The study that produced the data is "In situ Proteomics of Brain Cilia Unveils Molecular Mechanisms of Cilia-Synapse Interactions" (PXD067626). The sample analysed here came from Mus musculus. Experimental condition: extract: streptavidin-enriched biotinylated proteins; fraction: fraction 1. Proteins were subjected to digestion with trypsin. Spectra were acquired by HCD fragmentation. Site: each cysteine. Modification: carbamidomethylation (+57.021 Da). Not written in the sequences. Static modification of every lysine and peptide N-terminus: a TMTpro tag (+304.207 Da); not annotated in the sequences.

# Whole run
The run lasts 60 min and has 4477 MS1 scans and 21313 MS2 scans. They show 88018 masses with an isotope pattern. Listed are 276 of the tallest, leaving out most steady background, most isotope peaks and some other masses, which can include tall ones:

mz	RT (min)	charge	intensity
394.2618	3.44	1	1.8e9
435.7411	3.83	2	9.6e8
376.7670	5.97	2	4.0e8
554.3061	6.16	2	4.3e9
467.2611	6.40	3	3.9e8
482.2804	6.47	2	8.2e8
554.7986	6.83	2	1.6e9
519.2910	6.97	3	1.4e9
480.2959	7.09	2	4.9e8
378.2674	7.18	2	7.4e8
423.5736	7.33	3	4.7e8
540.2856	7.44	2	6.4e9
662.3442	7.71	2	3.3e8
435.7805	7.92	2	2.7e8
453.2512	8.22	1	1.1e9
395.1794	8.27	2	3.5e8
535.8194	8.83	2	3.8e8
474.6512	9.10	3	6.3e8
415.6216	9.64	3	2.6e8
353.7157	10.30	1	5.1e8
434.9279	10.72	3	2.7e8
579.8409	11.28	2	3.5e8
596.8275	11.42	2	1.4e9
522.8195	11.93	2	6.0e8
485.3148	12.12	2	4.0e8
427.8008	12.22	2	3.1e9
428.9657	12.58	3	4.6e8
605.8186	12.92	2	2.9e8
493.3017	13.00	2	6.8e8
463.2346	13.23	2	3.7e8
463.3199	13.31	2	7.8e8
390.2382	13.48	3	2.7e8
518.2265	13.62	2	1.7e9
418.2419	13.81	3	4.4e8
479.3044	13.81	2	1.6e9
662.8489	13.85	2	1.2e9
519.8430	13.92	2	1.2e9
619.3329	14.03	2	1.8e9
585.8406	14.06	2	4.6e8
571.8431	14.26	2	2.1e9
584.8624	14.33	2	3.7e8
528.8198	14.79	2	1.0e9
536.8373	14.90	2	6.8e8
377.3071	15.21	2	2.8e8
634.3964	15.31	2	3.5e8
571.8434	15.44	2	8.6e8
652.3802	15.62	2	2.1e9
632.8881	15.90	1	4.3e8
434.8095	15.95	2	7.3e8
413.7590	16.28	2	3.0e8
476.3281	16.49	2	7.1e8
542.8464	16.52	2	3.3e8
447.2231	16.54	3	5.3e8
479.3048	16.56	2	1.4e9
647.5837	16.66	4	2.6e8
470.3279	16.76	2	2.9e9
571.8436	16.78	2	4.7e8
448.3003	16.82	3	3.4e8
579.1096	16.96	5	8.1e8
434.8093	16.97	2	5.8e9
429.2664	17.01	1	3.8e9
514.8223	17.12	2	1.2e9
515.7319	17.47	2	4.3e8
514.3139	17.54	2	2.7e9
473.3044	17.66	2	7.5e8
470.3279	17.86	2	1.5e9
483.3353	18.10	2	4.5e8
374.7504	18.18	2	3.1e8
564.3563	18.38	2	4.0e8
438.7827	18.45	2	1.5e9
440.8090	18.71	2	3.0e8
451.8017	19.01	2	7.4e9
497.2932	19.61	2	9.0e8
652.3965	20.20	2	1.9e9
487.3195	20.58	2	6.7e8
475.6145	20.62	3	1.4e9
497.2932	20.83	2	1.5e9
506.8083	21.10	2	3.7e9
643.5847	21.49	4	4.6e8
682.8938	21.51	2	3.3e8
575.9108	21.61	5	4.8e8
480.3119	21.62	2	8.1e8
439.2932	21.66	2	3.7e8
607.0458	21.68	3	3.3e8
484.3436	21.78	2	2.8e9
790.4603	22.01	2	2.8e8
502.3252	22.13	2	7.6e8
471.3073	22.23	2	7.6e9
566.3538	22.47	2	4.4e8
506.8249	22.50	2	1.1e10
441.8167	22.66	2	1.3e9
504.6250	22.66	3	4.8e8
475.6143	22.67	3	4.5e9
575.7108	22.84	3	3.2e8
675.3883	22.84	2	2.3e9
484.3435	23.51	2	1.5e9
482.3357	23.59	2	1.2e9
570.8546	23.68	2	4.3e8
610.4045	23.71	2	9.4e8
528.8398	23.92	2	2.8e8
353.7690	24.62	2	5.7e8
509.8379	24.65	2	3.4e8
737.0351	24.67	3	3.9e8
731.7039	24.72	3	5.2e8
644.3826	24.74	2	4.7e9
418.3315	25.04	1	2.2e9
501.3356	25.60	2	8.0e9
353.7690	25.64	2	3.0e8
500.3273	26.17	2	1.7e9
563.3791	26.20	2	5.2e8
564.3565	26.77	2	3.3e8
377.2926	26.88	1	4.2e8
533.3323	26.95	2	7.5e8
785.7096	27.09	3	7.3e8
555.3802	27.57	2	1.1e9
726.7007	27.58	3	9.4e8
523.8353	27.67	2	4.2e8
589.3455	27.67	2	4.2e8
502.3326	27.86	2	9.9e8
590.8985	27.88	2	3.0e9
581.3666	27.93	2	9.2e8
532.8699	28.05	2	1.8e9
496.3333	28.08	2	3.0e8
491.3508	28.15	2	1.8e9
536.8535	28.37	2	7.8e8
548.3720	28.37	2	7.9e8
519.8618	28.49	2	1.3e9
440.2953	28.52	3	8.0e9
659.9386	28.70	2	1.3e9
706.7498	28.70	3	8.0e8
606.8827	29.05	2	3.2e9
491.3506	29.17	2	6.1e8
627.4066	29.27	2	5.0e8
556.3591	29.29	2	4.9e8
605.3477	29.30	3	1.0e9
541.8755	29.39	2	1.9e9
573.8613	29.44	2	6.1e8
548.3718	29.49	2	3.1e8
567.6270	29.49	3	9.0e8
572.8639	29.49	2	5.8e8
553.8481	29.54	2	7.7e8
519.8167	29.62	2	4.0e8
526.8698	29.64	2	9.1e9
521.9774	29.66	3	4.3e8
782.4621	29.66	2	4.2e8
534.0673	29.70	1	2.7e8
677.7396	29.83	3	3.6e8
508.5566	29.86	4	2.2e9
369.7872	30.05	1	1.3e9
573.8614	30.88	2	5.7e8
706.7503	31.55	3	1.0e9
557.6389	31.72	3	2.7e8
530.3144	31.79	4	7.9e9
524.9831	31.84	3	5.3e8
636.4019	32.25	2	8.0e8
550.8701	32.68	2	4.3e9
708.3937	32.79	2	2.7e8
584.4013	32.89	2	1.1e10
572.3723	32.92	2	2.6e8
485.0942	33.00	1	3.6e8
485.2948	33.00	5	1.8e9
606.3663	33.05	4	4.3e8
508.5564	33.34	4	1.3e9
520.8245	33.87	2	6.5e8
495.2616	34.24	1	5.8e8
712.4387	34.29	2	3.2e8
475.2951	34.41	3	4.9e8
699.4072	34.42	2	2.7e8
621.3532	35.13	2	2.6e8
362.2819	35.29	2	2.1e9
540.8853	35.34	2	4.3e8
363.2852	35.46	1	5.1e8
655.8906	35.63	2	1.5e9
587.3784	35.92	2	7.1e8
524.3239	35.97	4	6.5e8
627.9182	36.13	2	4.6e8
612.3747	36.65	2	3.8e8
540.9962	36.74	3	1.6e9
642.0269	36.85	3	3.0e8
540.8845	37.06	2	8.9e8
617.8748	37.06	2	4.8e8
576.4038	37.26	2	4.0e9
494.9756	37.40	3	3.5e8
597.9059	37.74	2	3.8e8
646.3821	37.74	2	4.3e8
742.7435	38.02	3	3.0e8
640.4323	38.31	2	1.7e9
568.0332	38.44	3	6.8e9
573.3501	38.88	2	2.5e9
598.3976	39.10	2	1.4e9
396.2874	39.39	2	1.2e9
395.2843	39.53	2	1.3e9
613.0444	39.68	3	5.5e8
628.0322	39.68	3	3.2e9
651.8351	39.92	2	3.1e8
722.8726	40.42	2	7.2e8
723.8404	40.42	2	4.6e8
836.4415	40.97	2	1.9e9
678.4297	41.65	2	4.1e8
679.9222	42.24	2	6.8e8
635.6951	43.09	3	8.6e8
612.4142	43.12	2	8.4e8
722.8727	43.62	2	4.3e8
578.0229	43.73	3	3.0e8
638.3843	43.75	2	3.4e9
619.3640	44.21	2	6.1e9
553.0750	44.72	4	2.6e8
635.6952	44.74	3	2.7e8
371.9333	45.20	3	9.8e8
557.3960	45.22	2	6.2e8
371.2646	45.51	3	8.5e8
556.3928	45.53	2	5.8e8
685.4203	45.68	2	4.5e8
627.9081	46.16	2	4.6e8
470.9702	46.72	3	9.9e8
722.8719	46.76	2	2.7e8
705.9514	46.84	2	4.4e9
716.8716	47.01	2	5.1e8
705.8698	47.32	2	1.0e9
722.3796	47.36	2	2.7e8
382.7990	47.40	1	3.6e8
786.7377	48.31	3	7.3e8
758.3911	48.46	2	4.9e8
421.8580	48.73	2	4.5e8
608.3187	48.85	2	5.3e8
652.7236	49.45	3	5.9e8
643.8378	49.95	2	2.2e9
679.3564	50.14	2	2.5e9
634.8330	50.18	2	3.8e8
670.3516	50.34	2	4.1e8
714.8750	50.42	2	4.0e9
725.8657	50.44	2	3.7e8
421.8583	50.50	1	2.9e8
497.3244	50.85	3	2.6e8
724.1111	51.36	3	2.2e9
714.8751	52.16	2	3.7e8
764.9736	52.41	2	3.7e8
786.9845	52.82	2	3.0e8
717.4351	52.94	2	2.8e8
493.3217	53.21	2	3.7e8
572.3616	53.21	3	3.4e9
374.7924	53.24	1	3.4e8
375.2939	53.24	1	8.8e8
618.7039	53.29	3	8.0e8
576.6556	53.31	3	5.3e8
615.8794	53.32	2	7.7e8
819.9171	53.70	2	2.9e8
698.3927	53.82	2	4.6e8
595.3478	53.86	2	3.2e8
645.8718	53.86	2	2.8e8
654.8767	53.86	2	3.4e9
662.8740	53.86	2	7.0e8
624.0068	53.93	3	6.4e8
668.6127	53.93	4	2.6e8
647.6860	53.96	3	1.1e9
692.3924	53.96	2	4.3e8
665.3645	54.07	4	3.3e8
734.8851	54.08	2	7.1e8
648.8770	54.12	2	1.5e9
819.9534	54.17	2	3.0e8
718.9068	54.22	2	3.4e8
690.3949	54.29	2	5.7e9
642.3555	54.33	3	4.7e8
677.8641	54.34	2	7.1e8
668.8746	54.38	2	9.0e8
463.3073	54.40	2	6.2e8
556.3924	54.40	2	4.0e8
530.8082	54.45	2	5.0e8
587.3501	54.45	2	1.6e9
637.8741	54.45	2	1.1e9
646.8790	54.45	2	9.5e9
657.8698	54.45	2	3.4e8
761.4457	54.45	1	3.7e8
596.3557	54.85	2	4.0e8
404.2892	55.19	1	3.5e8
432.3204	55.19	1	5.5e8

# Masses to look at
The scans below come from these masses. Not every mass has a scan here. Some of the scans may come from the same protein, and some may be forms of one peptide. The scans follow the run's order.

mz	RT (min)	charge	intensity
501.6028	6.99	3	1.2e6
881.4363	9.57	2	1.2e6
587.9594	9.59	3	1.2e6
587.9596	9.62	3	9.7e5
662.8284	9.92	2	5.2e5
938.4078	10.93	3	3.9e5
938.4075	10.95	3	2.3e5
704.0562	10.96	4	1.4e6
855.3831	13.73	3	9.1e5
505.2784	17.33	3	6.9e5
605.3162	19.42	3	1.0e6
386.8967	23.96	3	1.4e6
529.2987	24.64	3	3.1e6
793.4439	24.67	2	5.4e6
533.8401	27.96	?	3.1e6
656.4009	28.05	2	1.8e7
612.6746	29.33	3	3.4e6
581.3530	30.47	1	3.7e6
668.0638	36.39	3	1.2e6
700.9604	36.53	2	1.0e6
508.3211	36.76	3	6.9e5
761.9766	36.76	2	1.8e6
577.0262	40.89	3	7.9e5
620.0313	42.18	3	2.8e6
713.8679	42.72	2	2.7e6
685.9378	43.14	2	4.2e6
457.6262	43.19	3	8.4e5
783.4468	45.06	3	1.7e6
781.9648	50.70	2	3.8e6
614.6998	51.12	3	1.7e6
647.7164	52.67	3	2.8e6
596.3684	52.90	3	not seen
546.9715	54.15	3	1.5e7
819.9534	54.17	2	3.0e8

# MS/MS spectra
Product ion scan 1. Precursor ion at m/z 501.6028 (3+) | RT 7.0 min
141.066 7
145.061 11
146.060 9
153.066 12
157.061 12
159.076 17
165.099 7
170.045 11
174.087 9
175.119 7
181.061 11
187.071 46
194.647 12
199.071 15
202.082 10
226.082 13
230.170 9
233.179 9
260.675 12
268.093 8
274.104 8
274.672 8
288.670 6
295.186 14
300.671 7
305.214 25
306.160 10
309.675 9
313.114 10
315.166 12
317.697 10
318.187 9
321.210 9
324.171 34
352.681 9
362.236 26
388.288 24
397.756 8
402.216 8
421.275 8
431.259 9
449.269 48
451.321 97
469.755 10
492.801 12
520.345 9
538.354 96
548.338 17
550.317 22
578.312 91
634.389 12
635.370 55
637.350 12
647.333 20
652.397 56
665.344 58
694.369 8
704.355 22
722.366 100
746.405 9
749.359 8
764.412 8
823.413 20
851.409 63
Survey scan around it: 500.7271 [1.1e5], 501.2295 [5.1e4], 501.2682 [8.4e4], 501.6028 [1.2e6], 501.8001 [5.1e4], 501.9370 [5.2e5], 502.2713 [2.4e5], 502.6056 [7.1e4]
Top hit: GSESGENSK, 99%
Peak assignments: 145.06 -> int SG, 159.08 -> int GE-CO, 174.09 -> int NS-CO, 187.07 -> int GE, 202.08 -> int NS, 260.68 -> y2-H2O++, 274.10 -> int ESG, 305.21 -> cleaved tag, 317.70 -> y3-H2O++, 318.19 -> y3-NH3++, 362.24 -> b1, 421.28 -> a2, 431.26 -> b2-H2O, 449.27 -> b2, 451.32 -> y1, 520.35 -> y2-H2O, 538.35 -> y2, 550.32 -> a3, 578.31 -> b3, 634.39 -> y3-H2O, 635.37 -> y3-NH3, 637.35 -> a4, 647.33 -> b4-H2O, 652.40 -> y3, 665.34 -> b4, 694.37 -> a5, 704.36 -> b5-H2O, 722.37 -> b5, 764.41 -> y4-NH3, 823.41 -> a6, 851.41 -> b6

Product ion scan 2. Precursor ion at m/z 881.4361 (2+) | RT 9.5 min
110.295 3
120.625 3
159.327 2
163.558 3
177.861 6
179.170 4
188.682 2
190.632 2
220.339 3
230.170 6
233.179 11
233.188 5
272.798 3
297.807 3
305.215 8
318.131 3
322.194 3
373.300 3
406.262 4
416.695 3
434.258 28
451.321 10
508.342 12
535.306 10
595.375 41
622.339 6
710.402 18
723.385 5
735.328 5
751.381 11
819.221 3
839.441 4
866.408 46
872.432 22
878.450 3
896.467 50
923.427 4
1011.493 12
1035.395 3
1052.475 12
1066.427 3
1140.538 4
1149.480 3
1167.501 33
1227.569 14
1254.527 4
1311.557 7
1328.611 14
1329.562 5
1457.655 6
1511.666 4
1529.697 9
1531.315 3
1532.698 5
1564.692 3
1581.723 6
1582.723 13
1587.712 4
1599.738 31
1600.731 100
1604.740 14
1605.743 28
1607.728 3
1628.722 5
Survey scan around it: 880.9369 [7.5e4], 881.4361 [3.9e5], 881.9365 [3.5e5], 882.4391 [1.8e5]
Top hit: ETSEDGEDSGK, 99%
Peak assignments: 305.22 -> cleaved tag, 318.13 -> int TSE, 406.26 -> a1, 434.26 -> b1, 451.32 -> y1, 508.34 -> y2, 535.31 -> b2, 595.38 -> y3, 622.34 -> b3, 710.40 -> y4, 723.39 -> a4, 751.38 -> b4, 839.44 -> y5, 866.41 -> b5, 872.43 -> parent-H2O++, 878.45 -> y6-H2O, 896.47 -> y6, 923.43 -> b6, 1011.49 -> y7, 1052.48 -> b7, 1140.54 -> y8, 1149.48 -> b8-H2O, 1167.50 -> b8, 1227.57 -> y9, 1254.53 -> b9, 1311.56 -> b10, 1328.61 -> y10

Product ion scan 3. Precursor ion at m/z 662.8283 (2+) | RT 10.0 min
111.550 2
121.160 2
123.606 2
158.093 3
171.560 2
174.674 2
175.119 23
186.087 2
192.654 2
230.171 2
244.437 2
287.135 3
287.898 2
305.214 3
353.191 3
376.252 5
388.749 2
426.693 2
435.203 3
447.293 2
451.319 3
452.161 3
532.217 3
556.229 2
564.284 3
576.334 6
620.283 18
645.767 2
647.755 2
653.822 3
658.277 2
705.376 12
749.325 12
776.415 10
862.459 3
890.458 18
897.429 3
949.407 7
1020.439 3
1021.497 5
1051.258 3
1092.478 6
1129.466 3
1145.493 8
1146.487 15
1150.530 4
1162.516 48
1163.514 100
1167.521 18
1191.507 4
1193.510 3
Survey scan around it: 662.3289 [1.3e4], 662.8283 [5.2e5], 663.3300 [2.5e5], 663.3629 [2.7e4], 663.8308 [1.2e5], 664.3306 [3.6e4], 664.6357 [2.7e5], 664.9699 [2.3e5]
Top hit: AAEEANMER, 99%
Peak assignments: 158.09 -> y1-NH3, 175.12 -> y1, 287.14 -> y2-NH3, 305.21 -> cleaved tag, 376.25 -> b1, 435.20 -> y3, 447.29 -> b2, 532.22 -> y4-NH3, 576.33 -> b3, 620.28 -> y5, 653.82 -> parent-H2O++, 705.38 -> b4, 749.33 -> y6, 776.42 -> b5, 862.46 -> a6, 890.46 -> b6, 949.41 -> y8, 1021.50 -> b7, 1150.53 -> b8

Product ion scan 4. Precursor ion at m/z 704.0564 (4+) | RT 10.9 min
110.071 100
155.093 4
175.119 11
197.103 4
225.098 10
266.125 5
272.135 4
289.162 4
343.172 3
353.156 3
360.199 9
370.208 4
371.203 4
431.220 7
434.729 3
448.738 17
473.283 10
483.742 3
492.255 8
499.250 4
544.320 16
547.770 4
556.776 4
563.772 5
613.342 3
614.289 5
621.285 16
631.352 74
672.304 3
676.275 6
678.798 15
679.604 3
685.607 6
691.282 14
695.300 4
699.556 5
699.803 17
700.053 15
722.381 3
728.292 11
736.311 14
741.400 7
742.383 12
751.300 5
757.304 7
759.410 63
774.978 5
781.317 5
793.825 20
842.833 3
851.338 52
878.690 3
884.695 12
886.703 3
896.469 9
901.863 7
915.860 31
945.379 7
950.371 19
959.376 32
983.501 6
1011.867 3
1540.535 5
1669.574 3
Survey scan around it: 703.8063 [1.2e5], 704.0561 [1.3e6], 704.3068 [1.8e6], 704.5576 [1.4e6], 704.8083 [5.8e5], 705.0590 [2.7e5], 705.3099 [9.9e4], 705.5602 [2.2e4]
Top hit: YRDEEEDDDDDESHQSALANR, 99%
Peak assignments: 110.07 -> imm(H), 175.12 -> y1, 197.10 -> int SH-CO, 225.10 -> int SH, 266.13 -> int HQ, 272.14 -> y2-NH3, 289.16 -> y2, 343.17 -> y3-NH3, 353.16 -> int SHQ, 360.20 -> y3, 370.21 -> b3++, 371.20 -> y7-H2O++, 434.73 -> b4++, 448.74 -> y8++, 473.28 -> y4, 483.74 -> y9-NH3++, 492.26 -> y9++, 499.25 -> b5++, 544.32 -> y5, 547.77 -> y10-H2O++, 556.78 -> y10++, 563.77 -> b6++, 613.34 -> y6-H2O, 614.29 -> y11++, 621.29 -> b7++, 631.35 -> y6, 678.80 -> b8++, 685.61 -> b14+++, 699.56 -> parent-H2O++++, 699.80 -> parent-NH3++++, 700.05 -> parent-NH3++++ 13C, 722.38 -> b3-NH3, 728.29 -> b15+++, 736.31 -> b9++, 741.40 -> y7-H2O, 742.38 -> y7-NH3, 757.30 -> b16+++, 759.41 -> y7, 793.83 -> b10++, 851.34 -> b11++, 896.47 -> y8, 915.86 -> b12++, 950.37 -> b13-H2O++, 959.38 -> b13++, 983.50 -> y9

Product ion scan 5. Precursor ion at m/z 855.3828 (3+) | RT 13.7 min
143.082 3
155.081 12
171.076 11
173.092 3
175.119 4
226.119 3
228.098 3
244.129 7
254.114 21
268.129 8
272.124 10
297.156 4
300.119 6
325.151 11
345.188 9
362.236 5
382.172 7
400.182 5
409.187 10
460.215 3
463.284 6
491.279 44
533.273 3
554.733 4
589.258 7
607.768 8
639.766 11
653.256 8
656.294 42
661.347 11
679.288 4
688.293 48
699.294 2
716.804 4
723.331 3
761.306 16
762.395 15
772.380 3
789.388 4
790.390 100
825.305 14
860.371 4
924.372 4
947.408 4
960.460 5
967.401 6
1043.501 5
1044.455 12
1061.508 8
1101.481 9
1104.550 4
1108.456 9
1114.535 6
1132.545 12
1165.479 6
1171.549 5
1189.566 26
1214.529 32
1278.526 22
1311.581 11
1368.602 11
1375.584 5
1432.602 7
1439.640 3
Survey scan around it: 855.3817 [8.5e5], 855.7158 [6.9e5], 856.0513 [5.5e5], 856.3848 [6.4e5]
Top hit: GEP[+15.9949]GEP[+15.9949]GTAGPP[+15.9949]GPSVGDEDSM[+15.9949]R, 75%; else other, 25%
Peak assignments: 143.08 -> int P[+15.9949]G-CO, 155.08 -> int GP, 171.08 -> int P[+15.9949]G, 173.09 -> int TA, 175.12 -> y1, 226.12 -> int AGP, 244.13 -> int SVG, 254.11 -> int P[+15.9949]GT-H2O, 268.13 -> int GPP[+15.9949], 272.12 -> int P[+15.9949]GT, 300.12 -> int EP[+15.9949]G, 325.15 -> int GPP[+15.9949]G, 345.19 -> y3-CH4SO, 362.24 -> b1, 400.18 -> int P[+15.9949]GTAG, 409.19 -> y3, 460.22 -> y4-CH4SO, 463.28 -> a2, 491.28 -> b2, 554.73 -> y10++, 589.26 -> y5-CH4SO, 607.77 -> y12-CH4SO++, 639.77 -> y12++, 653.26 -> y5, 656.29 -> y13-CH4SO++, 661.35 -> b4, 679.29 -> y13-H2O++, 688.29 -> y13++, 716.80 -> y14++, 761.31 -> y7-CH4SO, 762.40 -> a5, 772.38 -> b5-H2O, 790.39 -> b5, 825.31 -> y7, 860.37 -> y8-CH4SO, 924.37 -> y8, 947.41 -> y9-CH4SO, 960.46 -> b7, 1043.50 -> b8-H2O, 1044.46 -> y10-CH4SO, 1061.51 -> b8, 1101.48 -> y11-CH4SO, 1104.55 -> a9, 1108.46 -> y10, 1114.54 -> b9-H2O, 1132.55 -> b9, 1165.48 -> y11, 1171.55 -> b10-H2O, 1189.57 -> b10, 1214.53 -> y12-CH4SO, 1278.53 -> y12, 1311.58 -> y13-CH4SO, 1368.60 -> y14-CH4SO, 1375.58 -> y13, 1432.60 -> y14, 1439.64 -> y15-CH4SO

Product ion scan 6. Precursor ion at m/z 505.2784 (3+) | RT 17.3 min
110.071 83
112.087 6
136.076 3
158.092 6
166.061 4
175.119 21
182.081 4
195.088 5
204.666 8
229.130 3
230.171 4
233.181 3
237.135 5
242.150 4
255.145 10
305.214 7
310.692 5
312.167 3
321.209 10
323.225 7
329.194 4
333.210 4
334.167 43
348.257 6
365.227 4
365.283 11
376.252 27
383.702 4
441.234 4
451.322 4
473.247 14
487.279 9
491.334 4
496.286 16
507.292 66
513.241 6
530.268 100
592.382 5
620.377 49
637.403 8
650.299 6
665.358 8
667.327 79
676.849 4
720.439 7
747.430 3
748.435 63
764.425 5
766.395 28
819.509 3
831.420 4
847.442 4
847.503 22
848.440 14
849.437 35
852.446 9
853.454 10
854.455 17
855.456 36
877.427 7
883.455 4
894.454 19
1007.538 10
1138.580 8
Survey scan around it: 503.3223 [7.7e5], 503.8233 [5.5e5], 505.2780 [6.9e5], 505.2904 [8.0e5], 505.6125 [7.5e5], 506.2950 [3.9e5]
Top hit: AMLQVHGGSGPR, 99%
Peak assignments: 110.07 -> imm(H), 112.09 -> imm(R-NH3), 158.09 -> y1-NH3, 175.12 -> y1, 195.09 -> int HG, 237.14 -> int VH, 242.15 -> int LQ, 255.15 -> y2-NH3, 305.21 -> cleaved tag, 312.17 -> y3-NH3, 329.19 -> y3, 334.17 -> y7++, 348.26 -> a1, 376.25 -> b1, 383.70 -> y8++, 473.25 -> y5, 507.29 -> b2, 513.24 -> y6-NH3, 530.27 -> y6, 592.38 -> a3, 620.38 -> b3, 650.30 -> y7-NH3, 667.33 -> y7, 720.44 -> a4, 748.44 -> b4, 766.40 -> y8, 819.51 -> a5, 847.50 -> b5, 877.43 -> y9-NH3, 894.45 -> y9, 1007.54 -> y10, 1138.58 -> y11

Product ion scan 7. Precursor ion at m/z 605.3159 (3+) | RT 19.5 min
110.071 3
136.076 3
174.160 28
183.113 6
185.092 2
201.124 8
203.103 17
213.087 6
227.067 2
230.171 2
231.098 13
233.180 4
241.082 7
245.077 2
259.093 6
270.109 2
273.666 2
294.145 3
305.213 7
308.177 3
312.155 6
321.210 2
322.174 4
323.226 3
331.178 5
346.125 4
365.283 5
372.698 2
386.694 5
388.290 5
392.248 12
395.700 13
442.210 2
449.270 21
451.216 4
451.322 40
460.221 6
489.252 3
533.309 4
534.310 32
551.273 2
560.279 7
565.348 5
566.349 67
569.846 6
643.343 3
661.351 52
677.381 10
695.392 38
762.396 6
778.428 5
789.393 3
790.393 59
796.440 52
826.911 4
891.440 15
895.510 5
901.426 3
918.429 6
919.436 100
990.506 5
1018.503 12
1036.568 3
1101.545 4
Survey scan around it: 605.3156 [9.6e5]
Top hit: SGPDEEVTEDK, 99%
Peak assignments: 183.11 -> int VT-H2O, 185.09 -> int PD-CO, 201.12 -> int VT, 203.10 -> int TE-CO, 213.09 -> int PD, 227.07 -> int DE-H2O, 231.10 -> int TE, 241.08 -> int EE-H2O, 245.08 -> int DE, 259.09 -> int EE, 270.11 -> int GPD, 305.21 -> cleaved tag, 346.13 -> int TED, 392.25 -> b1, 449.27 -> b2, 451.32 -> y1, 566.35 -> y2, 643.34 -> b4-H2O, 661.35 -> b4, 677.38 -> y3-H2O, 695.39 -> y3, 762.40 -> a5, 778.43 -> y4-H2O, 790.39 -> b5, 796.44 -> y4, 891.44 -> a6, 895.51 -> y5, 901.43 -> b6-H2O, 919.44 -> b6, 990.51 -> a7, 1018.50 -> b7, 1101.55 -> b8-H2O

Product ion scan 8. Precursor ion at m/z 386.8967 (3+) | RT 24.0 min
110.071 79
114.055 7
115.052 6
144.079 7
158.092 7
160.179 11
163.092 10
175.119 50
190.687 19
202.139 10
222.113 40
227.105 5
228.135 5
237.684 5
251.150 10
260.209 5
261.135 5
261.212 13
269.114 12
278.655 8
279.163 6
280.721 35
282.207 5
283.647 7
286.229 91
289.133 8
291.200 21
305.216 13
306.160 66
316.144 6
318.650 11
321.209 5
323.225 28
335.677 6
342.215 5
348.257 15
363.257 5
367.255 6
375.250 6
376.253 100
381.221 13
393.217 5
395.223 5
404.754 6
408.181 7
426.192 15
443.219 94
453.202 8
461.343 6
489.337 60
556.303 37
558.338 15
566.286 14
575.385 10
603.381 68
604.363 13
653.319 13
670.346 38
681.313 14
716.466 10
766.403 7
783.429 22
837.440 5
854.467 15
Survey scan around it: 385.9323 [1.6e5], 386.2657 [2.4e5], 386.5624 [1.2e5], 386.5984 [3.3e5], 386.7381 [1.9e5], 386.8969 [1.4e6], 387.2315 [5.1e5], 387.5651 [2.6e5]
Top hit: ALNLHMR, 99%
Peak assignments: 110.07 -> imm(H), 158.09 -> y1-NH3, 175.12 -> y1, 222.11 -> y3++, 228.14 -> int LN, 251.15 -> int LH, 278.66 -> y4++, 289.13 -> y2-NH3, 305.22 -> cleaved tag, 306.16 -> y2, 335.68 -> y5++, 348.26 -> a1, 376.25 -> b1, 381.22 -> parent-NH3+++, 426.19 -> y3-NH3, 443.22 -> y3, 461.34 -> a2, 489.34 -> b2, 556.30 -> y4, 575.39 -> a3, 603.38 -> b3, 653.32 -> y5-NH3, 670.35 -> y5, 716.47 -> b4, 766.40 -> y6-NH3, 783.43 -> y6

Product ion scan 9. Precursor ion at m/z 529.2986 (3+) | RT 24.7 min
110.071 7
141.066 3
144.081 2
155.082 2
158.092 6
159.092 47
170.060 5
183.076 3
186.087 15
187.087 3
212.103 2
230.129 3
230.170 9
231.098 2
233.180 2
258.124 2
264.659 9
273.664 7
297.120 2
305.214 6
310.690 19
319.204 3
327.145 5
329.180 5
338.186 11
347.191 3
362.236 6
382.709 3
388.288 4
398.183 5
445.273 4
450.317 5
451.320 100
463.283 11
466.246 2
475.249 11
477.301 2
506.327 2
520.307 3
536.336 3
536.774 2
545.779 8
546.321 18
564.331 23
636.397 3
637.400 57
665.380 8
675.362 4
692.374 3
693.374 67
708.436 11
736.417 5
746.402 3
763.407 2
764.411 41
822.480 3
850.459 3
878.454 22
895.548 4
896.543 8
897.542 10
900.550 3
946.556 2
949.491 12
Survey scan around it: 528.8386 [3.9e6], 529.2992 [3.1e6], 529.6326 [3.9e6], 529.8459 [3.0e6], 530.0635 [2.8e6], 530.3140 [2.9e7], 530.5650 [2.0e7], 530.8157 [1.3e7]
Top hit: GTTEANAWK, 99%
Peak assignments: 158.09 -> int AN-CO, 159.09 -> imm(W), 186.09 -> int AN, 230.13 -> int AW-CO, 231.10 -> int TE, 258.12 -> int AW, 305.21 -> cleaved tag, 310.69 -> y2-NH3++, 319.20 -> y2++, 362.24 -> b1, 445.27 -> b2-H2O, 451.32 -> y1, 463.28 -> b2, 536.34 -> a3, 546.32 -> b3-H2O, 564.33 -> b3, 637.40 -> y2, 665.38 -> a4, 675.36 -> b4-H2O, 693.37 -> b4, 708.44 -> y3, 736.42 -> a5, 746.40 -> b5-H2O, 764.41 -> b5, 822.48 -> y4, 850.46 -> a6, 878.45 -> b6, 949.49 -> b7

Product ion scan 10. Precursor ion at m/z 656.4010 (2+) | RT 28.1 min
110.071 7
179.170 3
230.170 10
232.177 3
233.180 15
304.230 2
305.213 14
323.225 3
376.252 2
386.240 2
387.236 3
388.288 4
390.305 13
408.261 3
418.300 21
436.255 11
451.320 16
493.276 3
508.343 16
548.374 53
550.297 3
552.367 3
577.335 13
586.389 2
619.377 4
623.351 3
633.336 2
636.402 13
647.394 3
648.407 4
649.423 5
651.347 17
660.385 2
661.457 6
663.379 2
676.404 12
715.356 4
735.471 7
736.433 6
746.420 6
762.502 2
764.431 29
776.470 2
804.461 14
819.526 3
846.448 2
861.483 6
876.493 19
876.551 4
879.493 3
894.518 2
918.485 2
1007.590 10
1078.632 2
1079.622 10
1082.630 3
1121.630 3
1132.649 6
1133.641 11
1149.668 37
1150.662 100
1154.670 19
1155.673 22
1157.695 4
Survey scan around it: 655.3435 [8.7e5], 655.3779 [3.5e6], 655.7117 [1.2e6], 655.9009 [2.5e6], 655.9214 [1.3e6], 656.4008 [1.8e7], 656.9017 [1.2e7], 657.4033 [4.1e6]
Top hit: MGGTLPK, 99%
Peak assignments: 305.21 -> cleaved tag, 408.26 -> a1, 436.26 -> b1, 451.32 -> y1, 493.28 -> b2, 548.37 -> y2, 550.30 -> b3, 623.35 -> a4, 633.34 -> b4-H2O, 647.39 -> parent-H2O++, 651.35 -> b4, 661.46 -> y3, 736.43 -> a5, 746.42 -> b5-H2O, 762.50 -> y4, 764.43 -> b5, 819.53 -> y5, 861.48 -> b6, 876.55 -> y6

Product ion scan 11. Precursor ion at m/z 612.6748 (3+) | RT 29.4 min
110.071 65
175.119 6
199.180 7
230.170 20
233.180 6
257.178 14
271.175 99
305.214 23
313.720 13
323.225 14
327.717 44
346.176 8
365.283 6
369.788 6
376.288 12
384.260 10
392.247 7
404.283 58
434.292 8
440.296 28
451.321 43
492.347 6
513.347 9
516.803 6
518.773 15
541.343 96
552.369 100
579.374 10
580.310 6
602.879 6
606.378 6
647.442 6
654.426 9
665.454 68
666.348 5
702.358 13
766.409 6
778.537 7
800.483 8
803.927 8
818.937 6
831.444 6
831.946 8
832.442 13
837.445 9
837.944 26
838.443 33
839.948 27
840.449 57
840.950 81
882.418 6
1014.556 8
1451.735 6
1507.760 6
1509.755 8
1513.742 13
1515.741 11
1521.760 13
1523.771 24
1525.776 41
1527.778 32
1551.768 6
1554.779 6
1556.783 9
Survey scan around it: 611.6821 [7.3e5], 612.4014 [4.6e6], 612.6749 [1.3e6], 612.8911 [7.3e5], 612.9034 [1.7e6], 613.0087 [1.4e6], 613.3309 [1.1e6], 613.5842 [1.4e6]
Top hit: STLVGHDTFTK, carrying a sodium ion in place of a proton (+21.982 Da) at an undetermined site, 90%
Peak assignments: 110.07 -> imm(H), 305.21 -> cleaved tag, 392.25 -> b1, 434.29 -> y1-NH3, 451.32 -> y1, 518.77 -> b7++, 552.37 -> y2, 606.38 -> b3, 800.48 -> y4

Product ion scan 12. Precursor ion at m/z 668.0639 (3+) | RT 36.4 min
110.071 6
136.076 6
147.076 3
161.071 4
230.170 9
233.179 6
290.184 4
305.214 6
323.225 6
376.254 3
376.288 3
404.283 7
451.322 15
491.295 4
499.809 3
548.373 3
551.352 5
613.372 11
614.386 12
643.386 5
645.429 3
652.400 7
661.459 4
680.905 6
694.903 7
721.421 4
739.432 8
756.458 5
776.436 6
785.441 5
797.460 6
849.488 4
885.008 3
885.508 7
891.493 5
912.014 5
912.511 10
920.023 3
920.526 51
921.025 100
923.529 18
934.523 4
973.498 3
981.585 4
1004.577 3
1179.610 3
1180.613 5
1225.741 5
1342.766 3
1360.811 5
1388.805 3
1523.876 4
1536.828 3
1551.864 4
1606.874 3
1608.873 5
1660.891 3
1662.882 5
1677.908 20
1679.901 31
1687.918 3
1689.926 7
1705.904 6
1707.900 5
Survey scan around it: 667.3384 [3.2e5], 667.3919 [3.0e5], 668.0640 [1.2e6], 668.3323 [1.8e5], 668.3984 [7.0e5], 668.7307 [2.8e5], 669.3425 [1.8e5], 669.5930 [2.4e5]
Top hit: AQRPGLALNYYK, 99%
Peak assignments: 136.08 -> imm(Y), 305.21 -> cleaved tag, 376.25 -> b1, 451.32 -> y1, 491.30 -> b7-NH3++, 499.81 -> b7++, 613.37 -> b9++, 614.39 -> y2, 643.39 -> b3-NH3, 694.90 -> b10++, 776.44 -> b11++, 797.46 -> b5-NH3, 891.49 -> y4, 981.59 -> b7-NH3, 1004.58 -> y5, 1225.74 -> b9, 1342.77 -> y9, 1360.81 -> a10, 1388.81 -> b10, 1523.88 -> a11, 1551.86 -> b11

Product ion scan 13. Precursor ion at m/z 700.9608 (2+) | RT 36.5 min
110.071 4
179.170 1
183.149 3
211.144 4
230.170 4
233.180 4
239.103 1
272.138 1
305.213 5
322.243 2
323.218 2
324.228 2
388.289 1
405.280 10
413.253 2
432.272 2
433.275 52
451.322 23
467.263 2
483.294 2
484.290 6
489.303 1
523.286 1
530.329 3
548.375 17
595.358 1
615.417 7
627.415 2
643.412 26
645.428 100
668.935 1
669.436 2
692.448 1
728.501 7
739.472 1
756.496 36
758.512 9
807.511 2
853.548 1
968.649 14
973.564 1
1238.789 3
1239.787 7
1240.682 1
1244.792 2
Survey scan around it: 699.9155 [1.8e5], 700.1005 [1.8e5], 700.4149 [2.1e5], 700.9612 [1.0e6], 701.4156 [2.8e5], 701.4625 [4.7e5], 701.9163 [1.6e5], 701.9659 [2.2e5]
Top hit: QPLLPPK, 95%
Peak assignments: 183.15 -> int PL-CO, 211.14 -> int PL, 305.21 -> cleaved tag, 324.23 -> int PLL, 405.28 -> a1, 433.28 -> b1, 451.32 -> y1, 530.33 -> b2, 548.38 -> y2, 615.42 -> a3, 627.42 -> y3-H2O, 643.41 -> b3, 645.43 -> y3, 692.45 -> parent-NH3++, 728.50 -> a4, 739.47 -> b4-NH3, 756.50 -> b4, 758.51 -> y4, 853.55 -> b5, 968.65 -> y6

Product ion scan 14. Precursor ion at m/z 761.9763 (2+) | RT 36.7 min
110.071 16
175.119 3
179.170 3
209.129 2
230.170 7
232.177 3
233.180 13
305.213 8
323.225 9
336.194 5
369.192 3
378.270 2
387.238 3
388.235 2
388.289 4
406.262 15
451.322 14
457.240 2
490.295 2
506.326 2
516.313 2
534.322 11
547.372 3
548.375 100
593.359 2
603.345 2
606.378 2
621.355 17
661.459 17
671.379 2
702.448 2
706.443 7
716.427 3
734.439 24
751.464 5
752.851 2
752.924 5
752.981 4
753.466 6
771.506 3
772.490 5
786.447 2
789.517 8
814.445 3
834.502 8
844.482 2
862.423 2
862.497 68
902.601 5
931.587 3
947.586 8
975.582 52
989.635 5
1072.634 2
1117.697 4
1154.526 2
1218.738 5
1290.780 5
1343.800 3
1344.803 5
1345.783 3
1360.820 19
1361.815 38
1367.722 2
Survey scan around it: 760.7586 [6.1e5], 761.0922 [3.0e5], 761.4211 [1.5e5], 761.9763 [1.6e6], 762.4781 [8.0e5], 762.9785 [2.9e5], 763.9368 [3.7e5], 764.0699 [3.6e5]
Top hit: TQSLQLPK, 99%
Peak assignments: 305.21 -> cleaved tag, 378.27 -> a1, 406.26 -> b1, 451.32 -> y1, 457.24 -> int QSLQ, 506.33 -> a2, 516.31 -> b2-H2O, 534.32 -> b2, 548.38 -> y2, 593.36 -> a3, 603.35 -> b3-H2O, 621.36 -> b3, 661.46 -> y3, 706.44 -> a4, 716.43 -> b4-H2O, 734.44 -> b4, 753.47 -> parent-NH3++, 771.51 -> y4-H2O, 772.49 -> y4-NH3, 789.52 -> y4, 834.50 -> a5, 844.48 -> b5-H2O, 862.50 -> b5, 902.60 -> y5, 947.59 -> a6, 975.58 -> b6, 989.64 -> y6, 1072.63 -> b7, 1117.70 -> y7

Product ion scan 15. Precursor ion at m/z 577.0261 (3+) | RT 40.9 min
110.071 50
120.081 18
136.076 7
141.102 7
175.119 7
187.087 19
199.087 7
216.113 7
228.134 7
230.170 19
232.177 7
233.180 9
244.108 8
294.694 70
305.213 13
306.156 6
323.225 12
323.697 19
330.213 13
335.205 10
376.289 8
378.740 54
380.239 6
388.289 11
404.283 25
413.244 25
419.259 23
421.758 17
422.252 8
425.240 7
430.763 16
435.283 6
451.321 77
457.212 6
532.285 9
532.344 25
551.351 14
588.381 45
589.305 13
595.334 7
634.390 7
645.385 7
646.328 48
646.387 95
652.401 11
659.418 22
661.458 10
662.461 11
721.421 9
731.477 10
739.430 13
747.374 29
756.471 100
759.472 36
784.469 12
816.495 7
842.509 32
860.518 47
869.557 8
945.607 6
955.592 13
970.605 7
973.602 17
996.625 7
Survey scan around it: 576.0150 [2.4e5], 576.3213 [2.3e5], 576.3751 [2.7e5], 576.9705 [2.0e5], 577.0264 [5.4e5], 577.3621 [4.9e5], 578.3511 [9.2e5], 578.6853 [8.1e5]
Top hit: NLNITLPAHK, 99%
Peak assignments: 110.07 -> imm(H), 228.13 -> int LN, 294.69 -> y2++, 305.21 -> cleaved tag, 306.16 -> int PAH, 330.21 -> y3++, 378.74 -> y4++, 419.26 -> b1, 435.28 -> y5++, 451.32 -> y1, 532.34 -> b2, 588.38 -> y2, 646.39 -> b3, 659.42 -> y3, 731.48 -> a4, 756.47 -> y4, 759.47 -> b4, 842.51 -> b5-H2O, 860.52 -> b5, 869.56 -> y5, 945.61 -> a6, 955.59 -> b6-H2O, 970.61 -> y6, 973.60 -> b6

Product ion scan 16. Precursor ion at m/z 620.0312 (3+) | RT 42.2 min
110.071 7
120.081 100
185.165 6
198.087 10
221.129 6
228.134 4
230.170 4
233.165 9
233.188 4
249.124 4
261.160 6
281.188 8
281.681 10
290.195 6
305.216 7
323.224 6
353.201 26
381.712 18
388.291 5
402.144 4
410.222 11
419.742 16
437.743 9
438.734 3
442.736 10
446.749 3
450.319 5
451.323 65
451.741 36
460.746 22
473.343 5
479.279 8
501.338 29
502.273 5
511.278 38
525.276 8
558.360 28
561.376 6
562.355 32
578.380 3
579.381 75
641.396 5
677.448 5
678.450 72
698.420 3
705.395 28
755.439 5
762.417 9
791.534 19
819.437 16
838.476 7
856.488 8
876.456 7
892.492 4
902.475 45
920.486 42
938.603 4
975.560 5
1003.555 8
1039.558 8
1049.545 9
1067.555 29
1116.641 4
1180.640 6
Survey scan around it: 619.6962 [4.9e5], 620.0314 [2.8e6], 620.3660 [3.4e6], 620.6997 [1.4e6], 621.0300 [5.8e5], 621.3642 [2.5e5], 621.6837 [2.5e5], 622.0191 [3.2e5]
Top hit: PVGM[+15.9949]GGTFIVQK, 99%
Peak assignments: 120.08 -> imm(F), 221.13 -> int TF-CO, 228.13 -> int VQ, 233.17 -> int FI-CO, 249.12 -> int TF, 261.16 -> int FI, 281.68 -> y2-NH3++, 290.20 -> y2++, 305.22 -> cleaved tag, 451.32 -> y1, 473.34 -> a2, 501.34 -> b2, 558.36 -> b3, 562.36 -> y2-NH3, 579.38 -> y2, 641.40 -> b4-CH4SO, 678.45 -> y3, 698.42 -> b5-CH4SO, 705.40 -> b4, 755.44 -> b6-CH4SO, 762.42 -> b5, 791.53 -> y4, 819.44 -> b6, 856.49 -> b7-CH4SO, 892.49 -> a7, 902.48 -> b7-H2O, 920.49 -> b7, 938.60 -> y5, 1003.56 -> b8-CH4SO, 1039.56 -> a8, 1049.55 -> b8-H2O, 1067.56 -> b8, 1116.64 -> b9-CH4SO, 1180.64 -> b9

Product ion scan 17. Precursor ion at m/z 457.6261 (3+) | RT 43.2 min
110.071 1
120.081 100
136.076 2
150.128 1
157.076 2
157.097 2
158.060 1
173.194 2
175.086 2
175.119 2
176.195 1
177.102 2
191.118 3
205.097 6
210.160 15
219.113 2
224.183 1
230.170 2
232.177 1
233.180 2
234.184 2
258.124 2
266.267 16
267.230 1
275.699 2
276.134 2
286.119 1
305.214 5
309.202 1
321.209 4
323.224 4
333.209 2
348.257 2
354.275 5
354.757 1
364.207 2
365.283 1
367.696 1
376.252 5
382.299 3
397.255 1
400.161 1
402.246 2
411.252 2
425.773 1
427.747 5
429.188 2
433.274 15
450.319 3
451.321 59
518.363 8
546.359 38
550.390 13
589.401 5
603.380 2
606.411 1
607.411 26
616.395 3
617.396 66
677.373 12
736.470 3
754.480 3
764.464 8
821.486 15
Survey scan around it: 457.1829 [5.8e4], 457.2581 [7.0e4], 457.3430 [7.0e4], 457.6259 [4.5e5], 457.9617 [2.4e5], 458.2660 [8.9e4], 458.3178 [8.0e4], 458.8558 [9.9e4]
Top hit: AGLAFGVK, 99%
Peak assignments: 120.08 -> imm(F), 157.10 -> int GV, 177.10 -> int FG-CO, 191.12 -> int AF-CO, 205.10 -> int FG, 219.11 -> int AF, 275.70 -> y2++, 276.13 -> int AFG, 305.21 -> cleaved tag, 348.26 -> a1, 376.25 -> b1, 433.27 -> b2, 451.32 -> y1, 518.36 -> a3, 546.36 -> b3, 550.39 -> y2, 589.40 -> y3-H2O, 607.41 -> y3, 617.40 -> b4, 736.47 -> y4-H2O, 754.48 -> y4, 764.46 -> b5, 821.49 -> b6

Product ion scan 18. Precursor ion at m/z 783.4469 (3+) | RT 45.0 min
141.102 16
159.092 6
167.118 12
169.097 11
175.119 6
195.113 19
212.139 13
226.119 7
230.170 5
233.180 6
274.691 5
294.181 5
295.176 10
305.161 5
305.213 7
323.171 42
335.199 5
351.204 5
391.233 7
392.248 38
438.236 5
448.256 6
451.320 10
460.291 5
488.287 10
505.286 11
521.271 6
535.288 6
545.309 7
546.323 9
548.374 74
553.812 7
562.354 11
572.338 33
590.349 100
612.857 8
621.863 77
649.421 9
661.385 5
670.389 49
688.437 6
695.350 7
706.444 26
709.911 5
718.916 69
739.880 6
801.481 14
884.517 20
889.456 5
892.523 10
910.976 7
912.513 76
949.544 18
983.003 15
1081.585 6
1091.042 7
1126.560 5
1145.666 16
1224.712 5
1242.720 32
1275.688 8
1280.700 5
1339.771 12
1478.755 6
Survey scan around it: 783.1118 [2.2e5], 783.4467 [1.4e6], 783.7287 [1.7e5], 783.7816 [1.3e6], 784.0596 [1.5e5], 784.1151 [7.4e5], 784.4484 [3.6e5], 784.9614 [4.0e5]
Top hit: SPTPPQPPPPVGWGTPK, 99%
Peak assignments: 159.09 -> imm(W), 167.12 -> int PP-CO, 195.11 -> int PP, 226.12 -> int PQ, 274.69 -> y2++, 294.18 -> int PPV, 305.21 -> cleaved tag, 323.17 -> int PPQ, 351.20 -> int PPVG, 391.23 -> int PPPV, 392.25 -> b1, 448.26 -> int PPPVG, 451.32 -> y1, 488.29 -> int PPPPV, 521.27 -> int PTPPQ, 545.31 -> int PPPPVG, 548.37 -> y2, 562.35 -> a3, 572.34 -> b3-H2O, 590.35 -> b3, 612.86 -> y9-H2O++, 621.86 -> y9++, 649.42 -> y3, 661.39 -> y10-H2O++, 670.39 -> y10++, 688.44 -> y4-H2O, 706.44 -> y4, 709.91 -> y11-H2O++, 718.92 -> y11++, 884.52 -> a6, 892.52 -> y5, 912.51 -> b6, 949.54 -> y6, 1145.67 -> y8, 1224.71 -> y9-H2O, 1242.72 -> y9, 1339.77 -> y10

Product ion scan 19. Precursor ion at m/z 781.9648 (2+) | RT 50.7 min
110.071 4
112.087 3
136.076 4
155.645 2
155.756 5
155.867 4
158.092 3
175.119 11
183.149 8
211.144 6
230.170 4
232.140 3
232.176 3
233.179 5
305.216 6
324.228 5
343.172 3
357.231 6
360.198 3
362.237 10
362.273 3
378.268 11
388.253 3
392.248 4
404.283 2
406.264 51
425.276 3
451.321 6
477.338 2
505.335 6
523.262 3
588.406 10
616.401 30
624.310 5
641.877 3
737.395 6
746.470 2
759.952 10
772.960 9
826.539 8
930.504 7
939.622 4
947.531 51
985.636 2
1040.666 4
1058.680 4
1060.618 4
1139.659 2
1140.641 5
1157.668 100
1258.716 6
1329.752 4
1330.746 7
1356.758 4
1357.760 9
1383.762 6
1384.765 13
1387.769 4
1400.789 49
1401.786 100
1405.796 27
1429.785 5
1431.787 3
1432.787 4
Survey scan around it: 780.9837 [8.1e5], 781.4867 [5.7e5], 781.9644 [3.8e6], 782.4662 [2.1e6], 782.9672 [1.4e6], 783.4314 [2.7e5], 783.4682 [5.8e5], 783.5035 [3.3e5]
Top hit: TPIPILTYQGR, 99%
Peak assignments: 112.09 -> imm(R-NH3), 136.08 -> imm(Y), 158.09 -> y1-NH3, 175.12 -> y1, 183.15 -> int PI-CO, 211.14 -> int PI, 232.14 -> y2, 305.22 -> cleaved tag, 324.23 -> int IPI, 343.17 -> y3-NH3, 360.20 -> y3, 378.27 -> a1, 406.26 -> b1, 425.28 -> int PILT, 523.26 -> y4, 588.41 -> a3, 616.40 -> b3, 624.31 -> y5, 737.40 -> y6, 772.96 -> parent-H2O++, 826.54 -> b5, 930.50 -> y8-NH3, 939.62 -> b6, 947.53 -> y8, 1040.67 -> b7, 1060.62 -> y9, 1139.66 -> y10-H2O, 1140.64 -> y10-NH3, 1157.67 -> y10

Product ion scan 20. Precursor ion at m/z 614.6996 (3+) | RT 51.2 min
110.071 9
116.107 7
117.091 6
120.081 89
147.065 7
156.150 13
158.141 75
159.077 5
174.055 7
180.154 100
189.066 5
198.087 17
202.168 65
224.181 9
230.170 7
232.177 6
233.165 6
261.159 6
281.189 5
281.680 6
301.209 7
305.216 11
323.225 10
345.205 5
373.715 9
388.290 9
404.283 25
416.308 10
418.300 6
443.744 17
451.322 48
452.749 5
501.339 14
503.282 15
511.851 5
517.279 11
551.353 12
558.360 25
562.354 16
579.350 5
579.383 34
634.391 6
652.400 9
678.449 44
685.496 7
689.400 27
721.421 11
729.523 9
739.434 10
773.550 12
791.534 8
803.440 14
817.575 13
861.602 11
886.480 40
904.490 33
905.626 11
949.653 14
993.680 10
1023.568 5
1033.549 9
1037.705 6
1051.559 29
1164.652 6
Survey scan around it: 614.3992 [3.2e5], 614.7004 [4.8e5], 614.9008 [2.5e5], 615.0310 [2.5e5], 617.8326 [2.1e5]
Relative to scan 16, this peptide measures about 15.99 Da lighter. The peaks in common include scan 16's b2, b3, y1, y2, y3 and y4. Shifted by that mass: that scan's b4 to 689.40, b6 to 803.44, b7 to 904.49, b8 to 1051.56, b9 to 1164.65.
Top hit: PVGMGGTFIVQK, 99%
Peak assignments: 120.08 -> imm(F), 159.08 -> int GT, 233.17 -> int FI-CO, 261.16 -> int FI, 281.68 -> y2-NH3++, 305.22 -> cleaved tag, 451.32 -> y1, 501.34 -> b2, 558.36 -> b3, 562.35 -> y2-NH3, 579.38 -> y2, 678.45 -> y3, 689.40 -> b4, 791.53 -> y4, 803.44 -> b6, 886.48 -> b7-H2O, 904.49 -> b7, 1023.57 -> a8, 1033.55 -> b8-H2O, 1051.56 -> b8, 1164.65 -> b9

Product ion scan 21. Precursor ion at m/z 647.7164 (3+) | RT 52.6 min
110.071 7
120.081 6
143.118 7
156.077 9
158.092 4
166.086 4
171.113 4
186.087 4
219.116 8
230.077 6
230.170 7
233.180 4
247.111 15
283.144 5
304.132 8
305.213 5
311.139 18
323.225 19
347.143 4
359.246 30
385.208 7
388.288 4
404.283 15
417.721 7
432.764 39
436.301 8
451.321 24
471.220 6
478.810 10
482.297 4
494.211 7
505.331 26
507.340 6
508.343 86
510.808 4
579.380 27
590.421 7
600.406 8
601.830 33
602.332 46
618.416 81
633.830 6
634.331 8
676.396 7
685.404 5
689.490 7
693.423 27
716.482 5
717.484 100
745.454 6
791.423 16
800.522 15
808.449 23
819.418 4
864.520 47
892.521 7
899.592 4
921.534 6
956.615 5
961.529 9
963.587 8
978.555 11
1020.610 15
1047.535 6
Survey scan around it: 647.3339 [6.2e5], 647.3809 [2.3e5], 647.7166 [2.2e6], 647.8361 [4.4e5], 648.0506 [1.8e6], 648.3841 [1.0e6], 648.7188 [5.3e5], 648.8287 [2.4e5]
Top hit: VTLVM[+15.9949]VGLDNAGK, 99%
Peak assignments: 143.12 -> int GL-CO, 158.09 -> int NA-CO, 171.11 -> int GL, 186.09 -> int NA, 219.12 -> int VM[+15.9949]-CO, 230.08 -> int DN, 247.11 -> int VM[+15.9949], 304.13 -> int M[+15.9949]VG, 305.21 -> cleaved tag, 385.21 -> int VGLD, 404.28 -> b1, 451.32 -> y1, 505.33 -> b2, 508.34 -> y2, 579.38 -> y3, 590.42 -> a3, 600.41 -> b3-H2O, 618.42 -> b3, 676.40 -> y4-NH3, 689.49 -> a4, 693.42 -> y4, 717.48 -> b4, 791.42 -> y5-NH3, 800.52 -> b5-CH4SO, 808.45 -> y5, 864.52 -> b5, 899.59 -> b6-CH4SO, 921.53 -> y6, 956.62 -> b7-CH4SO, 961.53 -> y7-NH3, 963.59 -> b6, 978.56 -> y7, 1020.61 -> b7

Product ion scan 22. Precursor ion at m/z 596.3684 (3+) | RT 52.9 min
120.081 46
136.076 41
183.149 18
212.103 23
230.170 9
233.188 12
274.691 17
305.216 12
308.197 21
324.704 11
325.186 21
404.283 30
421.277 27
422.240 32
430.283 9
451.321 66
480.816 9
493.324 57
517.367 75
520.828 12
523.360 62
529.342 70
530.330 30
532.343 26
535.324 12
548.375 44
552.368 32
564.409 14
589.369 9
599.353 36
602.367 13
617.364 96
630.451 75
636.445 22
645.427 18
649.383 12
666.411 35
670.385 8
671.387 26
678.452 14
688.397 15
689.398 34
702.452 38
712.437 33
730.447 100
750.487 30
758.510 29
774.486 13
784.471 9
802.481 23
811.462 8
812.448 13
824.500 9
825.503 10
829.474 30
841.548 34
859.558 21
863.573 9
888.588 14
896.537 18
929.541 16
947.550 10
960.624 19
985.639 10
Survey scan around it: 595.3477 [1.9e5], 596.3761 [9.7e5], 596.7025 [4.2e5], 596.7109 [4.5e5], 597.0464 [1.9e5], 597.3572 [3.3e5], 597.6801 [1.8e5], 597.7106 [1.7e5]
Top hit: VLLQTVYNTK, 99%
Peak assignments: 136.08 -> imm(Y), 305.22 -> cleaved tag, 324.70 -> y3-H2O++, 404.28 -> b1, 451.32 -> y1, 517.37 -> b2, 552.37 -> y2, 630.45 -> b3, 649.38 -> y3-NH3, 666.41 -> y3, 758.51 -> b4, 811.46 -> y4-H2O, 812.45 -> y4-NH3, 829.47 -> y4, 841.55 -> b5-H2O, 859.56 -> b5

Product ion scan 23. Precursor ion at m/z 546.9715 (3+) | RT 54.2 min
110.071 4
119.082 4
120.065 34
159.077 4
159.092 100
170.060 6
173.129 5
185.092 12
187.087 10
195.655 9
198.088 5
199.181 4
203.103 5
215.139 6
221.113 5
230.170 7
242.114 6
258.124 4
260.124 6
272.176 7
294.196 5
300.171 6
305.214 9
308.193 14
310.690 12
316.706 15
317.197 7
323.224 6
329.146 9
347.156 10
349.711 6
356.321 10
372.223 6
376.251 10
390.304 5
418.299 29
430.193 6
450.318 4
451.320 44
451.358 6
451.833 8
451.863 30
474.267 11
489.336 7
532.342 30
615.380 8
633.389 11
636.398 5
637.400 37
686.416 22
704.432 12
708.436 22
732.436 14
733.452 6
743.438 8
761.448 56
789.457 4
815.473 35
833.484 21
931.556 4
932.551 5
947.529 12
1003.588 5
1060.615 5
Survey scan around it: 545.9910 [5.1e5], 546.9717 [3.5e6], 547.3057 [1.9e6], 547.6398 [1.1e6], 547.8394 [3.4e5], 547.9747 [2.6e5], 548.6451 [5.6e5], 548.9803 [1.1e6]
Top hit: INTQWLLTSGTT, 99%
Peak assignments: 120.07 -> y1, 159.09 -> imm(W), 203.10 -> y2-H2O, 221.11 -> y2, 260.12 -> y3-H2O, 305.21 -> cleaved tag, 347.16 -> y4-H2O, 390.30 -> a1, 418.30 -> b1, 532.34 -> b2, 615.38 -> b3-H2O, 633.39 -> b3, 733.45 -> a4, 743.44 -> b4-H2O, 761.45 -> b4, 947.53 -> b5, 1060.62 -> b6

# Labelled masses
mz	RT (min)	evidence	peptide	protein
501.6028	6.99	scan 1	GSESGENSK	Arl13b
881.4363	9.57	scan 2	ETSEDGEDSGK	a variant or close relative of Phactr4
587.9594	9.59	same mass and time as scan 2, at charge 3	ETSEDGEDSGK	a variant or close relative of Phactr4
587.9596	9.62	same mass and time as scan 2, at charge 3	ETSEDGEDSGK	a variant or close relative of Phactr4
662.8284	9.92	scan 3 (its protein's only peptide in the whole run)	AAEEANMER	Lima1 (rests on one peptide)
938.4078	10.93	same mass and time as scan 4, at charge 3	YRDEEEDDDDDESHQSALANR	Phactr4
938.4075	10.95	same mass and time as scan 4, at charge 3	YRDEEEDDDDDESHQSALANR	Phactr4
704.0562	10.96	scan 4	YRDEEEDDDDDESHQSALANR	Phactr4
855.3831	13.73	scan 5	GEP[+15.9949]GEP[+15.9949]GTAGPP[+15.9949]GPSVGDEDSM[+15.9949]R (uncertain)	Col4a2, if the peptide is right
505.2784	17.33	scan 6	AMLQVHGGSGPR	Hspg2
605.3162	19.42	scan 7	SGPDEEVTEDK	Ank3
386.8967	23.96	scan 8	ALNLHMR	Dglucy
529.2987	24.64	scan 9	GTTEANAWK	Streptavidin (P22629) of Streptomyces avidinii, a contaminant
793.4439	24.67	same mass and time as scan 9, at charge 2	GTTEANAWK	Streptavidin (P22629) of Streptomyces avidinii, a contaminant
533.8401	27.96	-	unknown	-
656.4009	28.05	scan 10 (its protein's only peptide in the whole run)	MGGTLPK	Keg1 (rests on one peptide)
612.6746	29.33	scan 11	STLVGHDTFTK + a sodium ion in place of a proton (+21.982 Da) (site open)	Streptavidin (P22629) of Streptomyces avidinii, a contaminant
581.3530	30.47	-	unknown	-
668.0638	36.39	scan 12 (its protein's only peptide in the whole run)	AQRPGLALNYYK	Ift172 (rests on one peptide)
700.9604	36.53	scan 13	QPLLPPK	Phactr4
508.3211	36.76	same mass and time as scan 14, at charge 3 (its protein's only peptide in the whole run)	TQSLQLPK	Thnsl2 (rests on one peptide)
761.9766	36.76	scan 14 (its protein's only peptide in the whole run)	TQSLQLPK	Thnsl2 (rests on one peptide)
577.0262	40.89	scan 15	NLNITLPAHK	Ank3
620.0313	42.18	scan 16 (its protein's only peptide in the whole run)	PVGM[+15.9949]GGTFIVQK	Ester hydrolase C11orf54 homolog (Q91V76) (rests on one peptide)
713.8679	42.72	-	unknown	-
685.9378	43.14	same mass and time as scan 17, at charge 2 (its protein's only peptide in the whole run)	AGLAFGVK	Prodh2 (rests on one peptide)
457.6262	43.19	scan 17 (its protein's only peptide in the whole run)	AGLAFGVK	Prodh2 (rests on one peptide)
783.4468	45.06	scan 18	SPTPPQPPPPVGWGTPK	Arl13b
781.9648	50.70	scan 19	TPIPILTYQGR	Dglucy
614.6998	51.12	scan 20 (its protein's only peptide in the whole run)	PVGMGGTFIVQK	Ester hydrolase C11orf54 homolog (Q91V76) (rests on one peptide)
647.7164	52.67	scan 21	VTLVM[+15.9949]VGLDNAGK	Arl13b
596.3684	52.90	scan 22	VLLQTVYNTK	Hspg2
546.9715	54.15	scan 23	INTQWLLTSGTT	Streptavidin (P22629) of Streptomyces avidinii, a contaminant
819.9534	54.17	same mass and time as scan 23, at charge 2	INTQWLLTSGTT	Streptavidin (P22629) of Streptomyces avidinii, a contaminant

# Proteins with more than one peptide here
- Scans 1, 18 and 21: 3 peptides of ADP-ribosylation factor-like protein 13B (Arl13b, Q640N2). These scans cover residues 22-34, 336-344 and 370-386 of its 427 residues.
- Scans 2, 4 and 13: 3 peptides of Phosphatase and actin regulator 4 (Phactr4, Q501J7) or of its close relatives.
- Scans 6 and 22: 2 peptides of Basement membrane-specific heparan sulfate proteoglycan core protein (Hspg2, Q05793). These scans cover residues 692-701 and 1945-1956 of its 3707 residues.
- Scans 7 and 15: 2 peptides of Ankyrin-3 (Ank3, G5E8K5). These scans cover residues 1432-1441 and 1731-1741 of its 1961 residues.
- Scans 8 and 19: 2 peptides of D-glutamate cyclase, mitochondrial (Dglucy, Q8BH86). These scans cover residues 380-386 and 399-409 of its 617 residues.
- Scans 9, 11 and 23: 3 peptides of Streptavidin (P22629, Streptomyces avidinii), a common contaminant. These scans cover residues 128-156 of its 183 residues.